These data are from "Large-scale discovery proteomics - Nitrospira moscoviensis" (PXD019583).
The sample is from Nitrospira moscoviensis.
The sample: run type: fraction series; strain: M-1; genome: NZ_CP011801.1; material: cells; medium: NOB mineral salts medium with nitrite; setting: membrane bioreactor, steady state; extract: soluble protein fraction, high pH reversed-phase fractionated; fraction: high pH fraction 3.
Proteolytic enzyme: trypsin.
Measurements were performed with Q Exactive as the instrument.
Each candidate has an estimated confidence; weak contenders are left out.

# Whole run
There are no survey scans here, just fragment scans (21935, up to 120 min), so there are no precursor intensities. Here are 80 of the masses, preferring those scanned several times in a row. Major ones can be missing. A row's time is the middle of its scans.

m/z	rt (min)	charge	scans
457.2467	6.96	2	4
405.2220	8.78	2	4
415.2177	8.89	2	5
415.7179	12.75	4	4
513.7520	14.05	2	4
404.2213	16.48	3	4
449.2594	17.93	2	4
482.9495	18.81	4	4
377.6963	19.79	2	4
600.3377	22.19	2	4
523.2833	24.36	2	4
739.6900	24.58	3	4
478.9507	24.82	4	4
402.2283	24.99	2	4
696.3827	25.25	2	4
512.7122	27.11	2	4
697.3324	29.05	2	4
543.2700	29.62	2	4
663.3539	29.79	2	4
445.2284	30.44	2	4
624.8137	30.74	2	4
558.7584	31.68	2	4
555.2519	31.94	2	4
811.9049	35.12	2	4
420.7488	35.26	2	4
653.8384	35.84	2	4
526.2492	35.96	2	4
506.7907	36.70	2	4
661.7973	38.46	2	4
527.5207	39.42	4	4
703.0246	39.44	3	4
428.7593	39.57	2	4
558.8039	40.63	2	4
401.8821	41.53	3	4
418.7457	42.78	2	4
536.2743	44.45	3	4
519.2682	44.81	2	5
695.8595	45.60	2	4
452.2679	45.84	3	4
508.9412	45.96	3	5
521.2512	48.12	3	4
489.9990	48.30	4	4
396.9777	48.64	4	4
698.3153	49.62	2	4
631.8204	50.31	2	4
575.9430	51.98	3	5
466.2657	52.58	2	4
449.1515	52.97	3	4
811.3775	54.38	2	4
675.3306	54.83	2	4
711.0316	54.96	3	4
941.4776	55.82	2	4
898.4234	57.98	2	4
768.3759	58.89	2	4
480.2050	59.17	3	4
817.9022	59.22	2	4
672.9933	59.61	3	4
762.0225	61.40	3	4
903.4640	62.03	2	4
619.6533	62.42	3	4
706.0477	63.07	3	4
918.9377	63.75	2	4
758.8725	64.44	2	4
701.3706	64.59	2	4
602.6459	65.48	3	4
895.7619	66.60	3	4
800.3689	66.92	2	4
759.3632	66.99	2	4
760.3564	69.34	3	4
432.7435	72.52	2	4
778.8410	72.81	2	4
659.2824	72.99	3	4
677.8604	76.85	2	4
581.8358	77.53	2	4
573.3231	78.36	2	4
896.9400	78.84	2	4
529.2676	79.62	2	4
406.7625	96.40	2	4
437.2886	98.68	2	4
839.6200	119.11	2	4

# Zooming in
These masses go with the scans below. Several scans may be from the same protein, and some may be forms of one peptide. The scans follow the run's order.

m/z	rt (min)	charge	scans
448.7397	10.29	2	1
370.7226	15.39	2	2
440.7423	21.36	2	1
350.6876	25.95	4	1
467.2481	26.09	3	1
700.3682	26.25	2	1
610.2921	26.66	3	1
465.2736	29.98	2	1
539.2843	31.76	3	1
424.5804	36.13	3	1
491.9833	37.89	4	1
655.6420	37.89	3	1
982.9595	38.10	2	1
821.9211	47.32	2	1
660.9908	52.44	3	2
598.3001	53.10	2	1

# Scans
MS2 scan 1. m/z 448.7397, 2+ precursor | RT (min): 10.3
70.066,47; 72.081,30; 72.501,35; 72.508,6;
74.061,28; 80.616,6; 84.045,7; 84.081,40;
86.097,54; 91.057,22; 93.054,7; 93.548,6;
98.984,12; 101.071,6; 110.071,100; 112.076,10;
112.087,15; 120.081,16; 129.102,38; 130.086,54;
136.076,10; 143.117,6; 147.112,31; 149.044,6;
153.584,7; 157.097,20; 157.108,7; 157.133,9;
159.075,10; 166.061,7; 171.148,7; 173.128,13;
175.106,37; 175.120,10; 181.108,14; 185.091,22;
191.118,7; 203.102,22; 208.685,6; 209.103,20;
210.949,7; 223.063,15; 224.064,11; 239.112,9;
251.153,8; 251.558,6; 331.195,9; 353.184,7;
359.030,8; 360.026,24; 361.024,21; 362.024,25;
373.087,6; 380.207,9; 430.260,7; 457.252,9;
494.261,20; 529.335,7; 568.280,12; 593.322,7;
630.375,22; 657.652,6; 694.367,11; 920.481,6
Candidate: TTTVSM[+15.9949]IK, probability 0.99
Protein: NADH-quinone oxidoreductase (nuoG, A0A0K2G7Z6)
Ions assigned: 72.081 immonium V | 74.061 a1 | 84.081 immonium K-NH3 | 86.097 immonium L/I | 129.102 y1-H2O | 130.086 y1-NH3 | 147.112 y1 | 175.106 a2 | 185.091 b2-H2O | 203.102 b2 | 494.261 y4 | 529.335 y5-CH4SO | 630.375 y6-CH4SO

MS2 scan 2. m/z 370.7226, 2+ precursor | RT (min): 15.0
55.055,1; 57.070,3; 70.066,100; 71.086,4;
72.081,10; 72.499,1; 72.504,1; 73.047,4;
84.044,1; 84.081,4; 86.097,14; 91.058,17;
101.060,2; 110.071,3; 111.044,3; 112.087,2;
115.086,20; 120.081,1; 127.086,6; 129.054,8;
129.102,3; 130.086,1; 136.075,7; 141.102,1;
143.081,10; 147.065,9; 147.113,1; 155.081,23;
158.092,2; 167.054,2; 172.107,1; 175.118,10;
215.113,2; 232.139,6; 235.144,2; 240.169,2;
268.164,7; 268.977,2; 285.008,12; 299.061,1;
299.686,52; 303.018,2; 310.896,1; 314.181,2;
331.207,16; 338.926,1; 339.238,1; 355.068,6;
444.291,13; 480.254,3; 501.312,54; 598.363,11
Candidate: AAPGIVGR, probability 0.99
Protein: Carbamoyl phosphate synthase small chain (carA, A0A0K2GGG2)
Ions assigned: 70.066 immonium P | 72.081 immonium V | 86.097 immonium L/I | 112.087 immonium R-NH3 | 115.086 a2 | 127.086 internal PG-CO | 143.081 b2 | 155.081 internal PG | 158.092 y1-NH3 | 175.118 y1 | 215.113 y2-NH3 | 232.139 y2 | 268.164 internal PGI | 299.686 y6^2 | 314.181 y3-NH3 | 331.207 y3 | 444.291 y4 | 501.312 y5 | 598.363 y6

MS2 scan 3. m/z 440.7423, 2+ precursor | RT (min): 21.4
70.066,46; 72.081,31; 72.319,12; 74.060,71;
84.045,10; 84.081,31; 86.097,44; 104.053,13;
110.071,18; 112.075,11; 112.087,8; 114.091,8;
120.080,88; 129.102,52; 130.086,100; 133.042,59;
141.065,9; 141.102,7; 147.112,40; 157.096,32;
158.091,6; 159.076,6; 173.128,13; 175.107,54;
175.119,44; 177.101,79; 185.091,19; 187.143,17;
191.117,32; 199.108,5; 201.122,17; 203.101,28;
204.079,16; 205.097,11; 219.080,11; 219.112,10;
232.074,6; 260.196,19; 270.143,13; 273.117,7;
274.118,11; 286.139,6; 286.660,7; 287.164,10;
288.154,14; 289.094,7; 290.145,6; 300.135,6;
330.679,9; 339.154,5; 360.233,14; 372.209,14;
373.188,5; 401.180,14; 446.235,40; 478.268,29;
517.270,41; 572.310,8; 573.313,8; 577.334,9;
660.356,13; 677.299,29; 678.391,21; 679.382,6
Compared with scan 1, this peptide measures about 15.99 Da lighter. Shared peaks include that scan's b2 and y1. Moved by the same mass: that scan's y4 to 478.268.
Candidate: TTTVSMIK, probability 0.99
Protein: NADH-quinone oxidoreductase (nuoG, A0A0K2G7Z6)
Ions assigned: 72.081 immonium V | 74.060 a1 | 84.081 immonium K-NH3 | 86.097 immonium L/I | 104.053 immonium M | 129.102 y1-H2O | 130.086 y1-NH3 | 147.112 y1 | 175.107 a2 | 185.091 b2-H2O | 203.101 b2 | 260.196 y2 | 270.143 internal TVS-H2O | 286.139 b3-H2O | 288.154 internal TVS | 478.268 y4 | 577.334 y5

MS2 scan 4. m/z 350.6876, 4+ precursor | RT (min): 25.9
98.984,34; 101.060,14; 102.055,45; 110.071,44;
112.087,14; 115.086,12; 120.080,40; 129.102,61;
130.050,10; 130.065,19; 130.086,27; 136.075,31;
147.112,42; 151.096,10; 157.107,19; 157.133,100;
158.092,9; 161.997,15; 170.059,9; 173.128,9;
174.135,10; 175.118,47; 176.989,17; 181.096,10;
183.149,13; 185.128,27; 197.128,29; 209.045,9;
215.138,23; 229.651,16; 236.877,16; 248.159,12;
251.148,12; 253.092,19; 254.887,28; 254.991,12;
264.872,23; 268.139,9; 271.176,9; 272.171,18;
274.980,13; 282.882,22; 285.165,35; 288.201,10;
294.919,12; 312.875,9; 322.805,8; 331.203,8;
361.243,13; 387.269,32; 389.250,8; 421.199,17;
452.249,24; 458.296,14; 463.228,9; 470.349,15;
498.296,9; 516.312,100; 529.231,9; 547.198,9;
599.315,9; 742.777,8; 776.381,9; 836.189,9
Candidate: RQEPIHDYLTK, probability 0.99
Protein: Carbamoyl phosphate synthase small chain (carA, A0A0K2GGG2)
Ions assigned: 102.055 immonium E | 110.071 immonium H | 112.087 immonium R-NH3 | 129.102 y1-H2O | 130.086 y1-NH3 | 136.075 immonium Y | 147.112 y1 | 248.159 y2 | 268.139 b2-NH3 | 285.165 b2 | 361.243 y3

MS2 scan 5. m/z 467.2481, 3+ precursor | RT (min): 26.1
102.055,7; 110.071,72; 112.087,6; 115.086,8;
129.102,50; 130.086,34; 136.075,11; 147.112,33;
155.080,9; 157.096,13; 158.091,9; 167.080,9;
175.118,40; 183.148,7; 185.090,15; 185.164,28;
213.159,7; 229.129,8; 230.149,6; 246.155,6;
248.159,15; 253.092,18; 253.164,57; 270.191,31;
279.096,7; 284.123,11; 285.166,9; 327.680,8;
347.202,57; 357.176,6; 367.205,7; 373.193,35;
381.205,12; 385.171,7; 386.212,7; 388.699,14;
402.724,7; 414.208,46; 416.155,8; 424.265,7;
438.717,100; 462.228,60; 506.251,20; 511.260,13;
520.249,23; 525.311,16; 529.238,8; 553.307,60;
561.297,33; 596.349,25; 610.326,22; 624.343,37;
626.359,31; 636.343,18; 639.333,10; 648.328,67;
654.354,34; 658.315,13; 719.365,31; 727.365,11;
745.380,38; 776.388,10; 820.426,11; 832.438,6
The same neutral mass as scan 4, at another charge and at about the same time. Recurring here: scan 4's b2, y1 and y2.
Candidate: RQEPIHDYLTK, probability 0.99
Protein: Carbamoyl phosphate synthase small chain (carA, A0A0K2GGG2)
Ions assigned: 102.055 immonium E | 110.071 immonium H | 112.087 immonium R-NH3 | 129.102 y1-H2O | 130.086 y1-NH3 | 136.075 immonium Y | 147.112 y1 | 230.149 y2-H2O | 248.159 y2 | 285.166 b2 | 381.205 b6^2 | 386.212 a3 | 388.699 y6^2 | 414.208 b3 | 416.155 internal HDY | 438.717 b7^2 | 511.260 b4 | 520.249 b8^2 | 529.238 internal IHDY | 596.349 a5 | 624.343 b5 | 639.333 y5 | 776.388 y6
Likely interfering peptide: LRPGETPSVDTAR, charge 3, m/z 466.91; its peaks: 175.118 y1 | 246.155 y2 | 270.191 b2 | 347.202 y3 | 424.265 b4 | 462.228 y4 | 553.307 b5 | 561.297 y5 | 648.328 y6 | 654.354 b6 | 745.380 y7

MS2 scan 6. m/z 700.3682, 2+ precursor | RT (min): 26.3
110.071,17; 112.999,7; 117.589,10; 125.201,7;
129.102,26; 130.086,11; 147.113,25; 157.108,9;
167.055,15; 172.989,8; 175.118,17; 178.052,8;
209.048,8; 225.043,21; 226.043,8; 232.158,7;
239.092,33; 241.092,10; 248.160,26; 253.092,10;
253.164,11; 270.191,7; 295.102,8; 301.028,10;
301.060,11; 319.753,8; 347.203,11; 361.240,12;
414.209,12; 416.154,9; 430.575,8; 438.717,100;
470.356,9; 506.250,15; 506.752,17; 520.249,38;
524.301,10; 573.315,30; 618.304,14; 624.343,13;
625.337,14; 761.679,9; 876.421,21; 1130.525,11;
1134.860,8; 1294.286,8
Same neutral mass as scan 4, at another charge and at about the same time. Recurring here: scan 4's y1, y2 and y3.
Candidate: RQEPIHDYLTK, probability 0.99
Protein: Carbamoyl phosphate synthase small chain (carA, A0A0K2GGG2)
Ions assigned: 110.071 immonium H | 129.102 y1-H2O | 130.086 y1-NH3 | 147.113 y1 | 248.160 y2 | 253.092 internal HD | 361.240 y3 | 414.209 b3 | 416.154 internal HDY | 438.717 b7^2 | 520.249 b8^2 | 524.301 y4 | 618.304 b10-H2O^2 | 624.343 b5 | 876.421 b7

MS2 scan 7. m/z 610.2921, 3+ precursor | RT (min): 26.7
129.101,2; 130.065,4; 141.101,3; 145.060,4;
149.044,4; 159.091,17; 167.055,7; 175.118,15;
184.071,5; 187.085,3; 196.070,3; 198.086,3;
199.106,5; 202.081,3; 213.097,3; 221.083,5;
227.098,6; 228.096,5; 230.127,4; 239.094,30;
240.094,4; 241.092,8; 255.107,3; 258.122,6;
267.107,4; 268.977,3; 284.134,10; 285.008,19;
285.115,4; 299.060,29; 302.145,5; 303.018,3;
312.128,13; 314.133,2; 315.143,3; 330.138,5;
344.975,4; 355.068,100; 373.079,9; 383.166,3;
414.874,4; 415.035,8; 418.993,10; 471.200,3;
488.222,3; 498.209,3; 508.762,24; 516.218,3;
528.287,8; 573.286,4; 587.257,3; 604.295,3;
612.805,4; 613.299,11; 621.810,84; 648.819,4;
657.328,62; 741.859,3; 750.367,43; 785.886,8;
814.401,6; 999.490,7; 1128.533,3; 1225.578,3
Candidate: GGSGAWAPESGTSRPNAAR, probability 0.99
Protein: Carbamoyl phosphate synthase small chain (carA, A0A0K2GGG2)
Ions assigned: 145.060 internal GS | 159.091 immonium W | 175.118 y1 | 184.071 b3-H2O | 202.081 b3 | 230.127 internal AW-CO | 241.092 b4-H2O | 258.122 internal AW | 302.145 a5 | 312.128 b5-H2O | 314.133 internal PES | 315.143 internal GAW | 330.138 b5 | 488.222 a6 | 498.209 b6-H2O | 508.762 y10^2 | 516.218 b6 | 528.287 y5 | 573.286 y11^2 | 587.257 b7 | 604.295 precursor-H2O^3 | 612.805 y12-H2O^2 | 613.299 y12-NH3^2 | 621.810 y12^2 | 648.819 y13-NH3^2 | 657.328 y13^2 | 741.859 y14-NH3^2 | 750.367 y14^2 | 785.886 y15^2 | 814.401 y16^2 | 999.490 y10-NH3 | 1128.533 y11-NH3 | 1225.578 y12-NH3

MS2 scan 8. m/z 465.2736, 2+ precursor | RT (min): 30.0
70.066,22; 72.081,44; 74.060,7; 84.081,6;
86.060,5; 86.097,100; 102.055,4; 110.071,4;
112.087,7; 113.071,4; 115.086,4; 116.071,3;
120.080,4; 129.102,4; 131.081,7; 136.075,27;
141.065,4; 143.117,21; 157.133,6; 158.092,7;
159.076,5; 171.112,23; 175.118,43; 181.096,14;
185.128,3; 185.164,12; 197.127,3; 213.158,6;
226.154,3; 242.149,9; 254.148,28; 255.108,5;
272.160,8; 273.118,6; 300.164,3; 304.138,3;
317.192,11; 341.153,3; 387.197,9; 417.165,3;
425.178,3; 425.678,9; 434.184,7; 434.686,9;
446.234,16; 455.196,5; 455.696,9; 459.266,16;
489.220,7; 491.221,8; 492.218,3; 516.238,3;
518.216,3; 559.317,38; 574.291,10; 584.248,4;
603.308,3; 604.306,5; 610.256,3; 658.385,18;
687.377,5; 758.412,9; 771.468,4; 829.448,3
Candidate: GTLVIEAAR, probability 0.99
Protein: NADH-quinone oxidoreductase (nuoG, A0A0K2G7Z6)
Ions assigned: 72.081 immonium V | 74.060 immonium T | 86.097 immonium L/I | 102.055 immonium E | 112.087 immonium R-NH3 | 131.081 a2 | 141.065 b2-H2O | 158.092 y1-NH3 | 159.076 b2 | 175.118 y1 | 185.164 internal LV-CO | 213.158 internal LV | 254.148 b3-H2O | 272.160 b3 | 300.164 y3-NH3 | 317.192 y3 | 446.234 y4 | 559.317 y5 | 658.385 y6 | 771.468 y7

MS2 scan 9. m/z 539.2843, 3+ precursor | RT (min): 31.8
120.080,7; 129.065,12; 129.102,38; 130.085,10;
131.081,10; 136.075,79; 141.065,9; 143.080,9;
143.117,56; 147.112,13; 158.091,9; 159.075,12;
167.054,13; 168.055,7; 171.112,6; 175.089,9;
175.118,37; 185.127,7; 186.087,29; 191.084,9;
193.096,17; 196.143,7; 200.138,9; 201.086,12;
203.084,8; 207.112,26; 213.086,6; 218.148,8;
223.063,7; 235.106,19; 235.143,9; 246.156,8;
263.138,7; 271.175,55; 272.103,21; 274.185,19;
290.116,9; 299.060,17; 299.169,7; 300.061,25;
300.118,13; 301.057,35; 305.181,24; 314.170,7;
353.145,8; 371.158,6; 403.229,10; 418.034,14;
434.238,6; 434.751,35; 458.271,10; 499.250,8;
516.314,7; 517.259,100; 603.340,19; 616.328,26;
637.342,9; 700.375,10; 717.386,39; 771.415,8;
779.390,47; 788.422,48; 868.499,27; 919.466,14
Candidate: YAAELAEPAGGKPVSR, probability 0.40; else none of these, probability 0.60
Protein: CYTH and CHAD domain-containing protein (NITMOv2_4734, A0A0K2GJH4), if the peptide is right
Ions assigned: 136.075 immonium Y | 158.091 y1-NH3 | 175.118 y1 | 186.087 internal AGG | 207.112 a2 | 235.106 b2 | 314.170 internal AEL | 434.751 y9^2 | 458.271 y4 | 868.499 y9

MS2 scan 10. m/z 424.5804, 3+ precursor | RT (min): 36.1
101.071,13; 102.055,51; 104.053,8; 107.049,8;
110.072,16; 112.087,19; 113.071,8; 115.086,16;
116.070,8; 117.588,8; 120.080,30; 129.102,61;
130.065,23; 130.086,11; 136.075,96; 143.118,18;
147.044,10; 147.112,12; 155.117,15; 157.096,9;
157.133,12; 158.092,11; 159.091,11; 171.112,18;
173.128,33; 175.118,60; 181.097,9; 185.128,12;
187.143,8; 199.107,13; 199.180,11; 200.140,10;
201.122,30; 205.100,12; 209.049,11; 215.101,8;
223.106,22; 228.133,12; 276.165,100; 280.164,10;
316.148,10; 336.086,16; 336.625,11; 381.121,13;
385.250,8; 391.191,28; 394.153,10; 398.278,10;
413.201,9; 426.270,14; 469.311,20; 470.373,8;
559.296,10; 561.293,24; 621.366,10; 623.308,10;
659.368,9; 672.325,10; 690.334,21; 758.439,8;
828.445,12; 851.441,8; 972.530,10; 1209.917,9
Candidate: AKVVAIEGLDTR, probability 0.99
Protein: Carbamoyl phosphate synthase small chain (carA, A0A0K2GGG2)
Ions assigned: 102.055 immonium E | 112.087 immonium R-NH3 | 158.092 y1-NH3 | 175.118 y1 | 200.140 b2 | 276.165 y2 | 391.191 y3 | 398.278 b4 | 469.311 b5 | 561.293 y5 | 672.325 y6-H2O | 690.334 y6

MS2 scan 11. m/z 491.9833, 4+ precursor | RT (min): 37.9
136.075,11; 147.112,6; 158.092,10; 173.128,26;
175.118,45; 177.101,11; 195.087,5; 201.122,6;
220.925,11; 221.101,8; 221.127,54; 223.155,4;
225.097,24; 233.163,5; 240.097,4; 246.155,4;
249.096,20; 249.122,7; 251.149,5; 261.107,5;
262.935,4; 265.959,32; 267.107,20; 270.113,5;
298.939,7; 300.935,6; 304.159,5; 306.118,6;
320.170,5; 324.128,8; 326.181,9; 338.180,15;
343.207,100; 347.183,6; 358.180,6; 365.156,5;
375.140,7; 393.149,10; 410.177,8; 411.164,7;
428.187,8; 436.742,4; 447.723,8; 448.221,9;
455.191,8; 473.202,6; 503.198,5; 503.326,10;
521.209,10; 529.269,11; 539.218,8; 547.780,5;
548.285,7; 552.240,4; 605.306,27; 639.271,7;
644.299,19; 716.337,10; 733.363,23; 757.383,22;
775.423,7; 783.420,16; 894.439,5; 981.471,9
Candidate: EHGSQQGFISHIDADPAR, probability 0.99
Protein: Carbamoyl phosphate synthase small chain (carA, A0A0K2GGG2)
Ions assigned: 158.092 y1-NH3 | 173.128 internal IS-CO | 175.118 y1 | 195.087 internal HG | 201.122 internal IS | 223.155 internal HI-CO | 225.097 internal SH | 246.155 y2 | 249.096 b2-H2O | 251.149 internal HI | 261.107 b5-H2O^2 | 267.107 b2 | 270.113 b5^2 | 306.118 b3-H2O | 320.170 internal ISH-H2O | 324.128 b3 | 326.181 y3-NH3 | 338.180 internal ISH | 343.207 y3 | 393.149 b4-H2O | 410.177 internal HGSQ | 411.164 b4 | 447.723 y8^2 | 448.221 y8^2 iso1 | 521.209 b5-H2O | 529.269 y5 | 539.218 b5 | 547.780 y10^2 | 644.299 y6 | 757.383 y7 | 894.439 y8 | 981.471 y9

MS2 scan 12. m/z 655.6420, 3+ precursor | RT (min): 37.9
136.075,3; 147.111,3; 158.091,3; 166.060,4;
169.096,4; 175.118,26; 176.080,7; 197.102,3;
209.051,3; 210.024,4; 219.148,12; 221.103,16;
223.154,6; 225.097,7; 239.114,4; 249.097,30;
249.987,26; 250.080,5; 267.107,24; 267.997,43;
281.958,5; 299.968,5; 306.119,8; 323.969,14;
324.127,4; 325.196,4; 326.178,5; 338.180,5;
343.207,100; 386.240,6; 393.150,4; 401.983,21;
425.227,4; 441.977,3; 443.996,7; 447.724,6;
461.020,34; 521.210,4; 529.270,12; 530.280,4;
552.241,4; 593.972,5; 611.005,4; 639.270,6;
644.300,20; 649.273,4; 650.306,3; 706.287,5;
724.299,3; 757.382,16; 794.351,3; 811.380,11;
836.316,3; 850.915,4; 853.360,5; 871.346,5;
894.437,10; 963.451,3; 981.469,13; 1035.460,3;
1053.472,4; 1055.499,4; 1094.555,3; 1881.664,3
Same neutral mass as scan 11, at another charge and at about the same time. Recurring here: scan 11's y1, y3, y5, y6, y7, y8, y8^2 and y9.
Candidate: EHGSQQGFISHIDADPAR, probability 0.99
Protein: Carbamoyl phosphate synthase small chain (carA, A0A0K2GGG2)
Ions assigned: 158.091 y1-NH3 | 169.096 internal PA | 175.118 y1 | 197.102 internal SH-CO | 225.097 internal SH | 239.114 a2 | 249.097 b2-H2O | 267.107 b2 | 306.119 b3-H2O | 324.127 b3 | 325.196 y3-H2O | 326.178 y3-NH3 | 338.180 internal ISH | 343.207 y3 | 393.150 b4-H2O | 447.724 y8^2 | 521.210 b5-H2O | 529.270 y5 | 644.300 y6 | 649.273 b6-H2O | 706.287 b7-H2O | 724.299 b7 | 757.382 y7 | 853.360 b8-H2O | 894.437 y8 | 963.451 y9-H2O | 981.469 y9 | 1053.472 b10-H2O | 1094.555 y10

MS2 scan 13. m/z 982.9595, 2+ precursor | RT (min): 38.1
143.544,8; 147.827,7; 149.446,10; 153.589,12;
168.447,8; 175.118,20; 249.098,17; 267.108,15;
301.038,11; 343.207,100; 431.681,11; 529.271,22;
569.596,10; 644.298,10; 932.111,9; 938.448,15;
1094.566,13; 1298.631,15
The same neutral mass as scan 12, at another charge and at about the same time. The peaks in common include scan 12's b2, y1, y3, y5, y6 and y10.
Candidate: EHGSQQGFISHIDADPAR, probability 0.90
Protein: Carbamoyl phosphate synthase small chain (carA, A0A0K2GGG2)
Ions assigned: 175.118 y1 | 249.098 b2-H2O | 267.108 b2 | 343.207 y3 | 529.271 y5 | 644.298 y6 | 1094.566 y10

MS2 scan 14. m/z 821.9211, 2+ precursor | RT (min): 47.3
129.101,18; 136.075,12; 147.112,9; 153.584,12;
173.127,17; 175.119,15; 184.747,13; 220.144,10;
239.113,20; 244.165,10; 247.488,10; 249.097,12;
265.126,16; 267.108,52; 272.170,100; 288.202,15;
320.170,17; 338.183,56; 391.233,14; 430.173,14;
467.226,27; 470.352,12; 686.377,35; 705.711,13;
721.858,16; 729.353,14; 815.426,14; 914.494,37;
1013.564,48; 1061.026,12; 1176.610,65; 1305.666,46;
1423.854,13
Candidate: TVHEYVVESVVEPR, probability 0.99
Protein: Cytochrome c domain-containing protein (NITMOv2_3783, A0A0K2GH44)
Ions assigned: 136.075 immonium Y | 173.127 a2 | 175.119 y1 | 239.113 internal HE-CO | 249.097 internal HE-H2O | 267.108 internal HE | 272.170 y2 | 320.170 b3-H2O | 338.183 b3 | 430.173 internal HEY | 467.226 b4 | 686.377 y6 | 721.858 y12^2 | 729.353 b6 | 815.426 y7 | 914.494 y8 | 1013.564 y9 | 1176.610 y10 | 1305.666 y11

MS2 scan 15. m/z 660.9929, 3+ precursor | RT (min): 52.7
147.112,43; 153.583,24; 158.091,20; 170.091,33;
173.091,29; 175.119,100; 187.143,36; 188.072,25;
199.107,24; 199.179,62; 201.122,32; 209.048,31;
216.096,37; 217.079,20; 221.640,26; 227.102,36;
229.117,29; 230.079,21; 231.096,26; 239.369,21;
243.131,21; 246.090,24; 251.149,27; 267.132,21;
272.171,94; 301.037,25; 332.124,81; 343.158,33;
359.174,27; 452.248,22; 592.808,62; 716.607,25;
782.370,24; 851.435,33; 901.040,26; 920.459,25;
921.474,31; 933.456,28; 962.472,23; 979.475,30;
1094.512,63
Candidate: no confident match

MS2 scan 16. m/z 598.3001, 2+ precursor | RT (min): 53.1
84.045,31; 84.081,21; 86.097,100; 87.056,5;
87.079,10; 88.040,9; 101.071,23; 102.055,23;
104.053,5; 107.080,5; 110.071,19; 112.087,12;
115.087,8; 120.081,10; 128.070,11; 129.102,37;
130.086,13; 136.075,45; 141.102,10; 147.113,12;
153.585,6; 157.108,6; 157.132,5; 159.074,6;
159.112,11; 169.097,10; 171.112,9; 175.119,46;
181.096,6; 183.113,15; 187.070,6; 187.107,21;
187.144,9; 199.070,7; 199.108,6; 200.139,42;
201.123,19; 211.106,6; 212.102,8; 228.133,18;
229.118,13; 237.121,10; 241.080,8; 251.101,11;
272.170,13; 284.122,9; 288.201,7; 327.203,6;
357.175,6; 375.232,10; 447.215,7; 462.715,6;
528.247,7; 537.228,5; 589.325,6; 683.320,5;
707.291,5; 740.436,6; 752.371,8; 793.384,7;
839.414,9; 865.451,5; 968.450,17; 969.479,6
Candidate: NLESYVDVTR, probability 0.98
Protein: Adenosylcobinamide amidohydrolase (NITMOv2_1606, A0A0K2GAR0)
Ions assigned: 84.045 immonium E-H2O | 86.097 immonium L/I | 87.056 a1 | 88.040 immonium D | 102.055 immonium E | 112.087 immonium R-NH3 | 136.075 immonium Y | 157.108 y1-H2O | 175.119 y1 | 200.139 a2 | 211.106 b2-NH3 | 228.133 b2 | 357.175 b3 | 375.232 y3 | 589.325 y5 | 839.414 y7 | 968.450 y8

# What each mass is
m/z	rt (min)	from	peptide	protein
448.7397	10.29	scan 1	TTTVSM[+15.9949]IK	nuoG
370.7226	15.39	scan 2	AAPGIVGR	carA
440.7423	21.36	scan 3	TTTVSMIK	nuoG
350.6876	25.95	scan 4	RQEPIHDYLTK	carA
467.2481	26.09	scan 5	RQEPIHDYLTK	carA
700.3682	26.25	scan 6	RQEPIHDYLTK	carA
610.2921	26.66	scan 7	GGSGAWAPESGTSRPNAAR	carA
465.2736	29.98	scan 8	GTLVIEAAR	nuoG
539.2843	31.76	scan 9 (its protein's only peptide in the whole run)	YAAELAEPAGGKPVSR (only a guess)	CYTH and CHAD domain-containing protein (A0A0K2GJH4), if the peptide is right (rests on one peptide)
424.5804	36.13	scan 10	AKVVAIEGLDTR	carA
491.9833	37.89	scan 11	EHGSQQGFISHIDADPAR	carA
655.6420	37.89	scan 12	EHGSQQGFISHIDADPAR	carA
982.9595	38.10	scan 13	EHGSQQGFISHIDADPAR	carA
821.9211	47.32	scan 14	TVHEYVVESVVEPR	Cytochrome c domain-containing protein (A0A0K2GH44)
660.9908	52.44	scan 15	no label	-
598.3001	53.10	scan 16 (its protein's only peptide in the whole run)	NLESYVDVTR	Adenosylcobinamide amidohydrolase (A0A0K2GAR0) (rests on one peptide)

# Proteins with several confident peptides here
- Scans 1, 3 and 8: 2 peptides of NADH-quinone oxidoreductase (nuoG, A0A0K2G7Z6). These scans cover residues 21-29 and 878-885 of its 887 residues.
- Scans 2, 4, 5, 6, 7, 10, 11, 12 and 13: 5 peptides of Carbamoyl phosphate synthase small chain (carA, A0A0K2GGG2). These scans cover residues 93-115, 123-140, 147-154 and 170-188 of its 392 residues.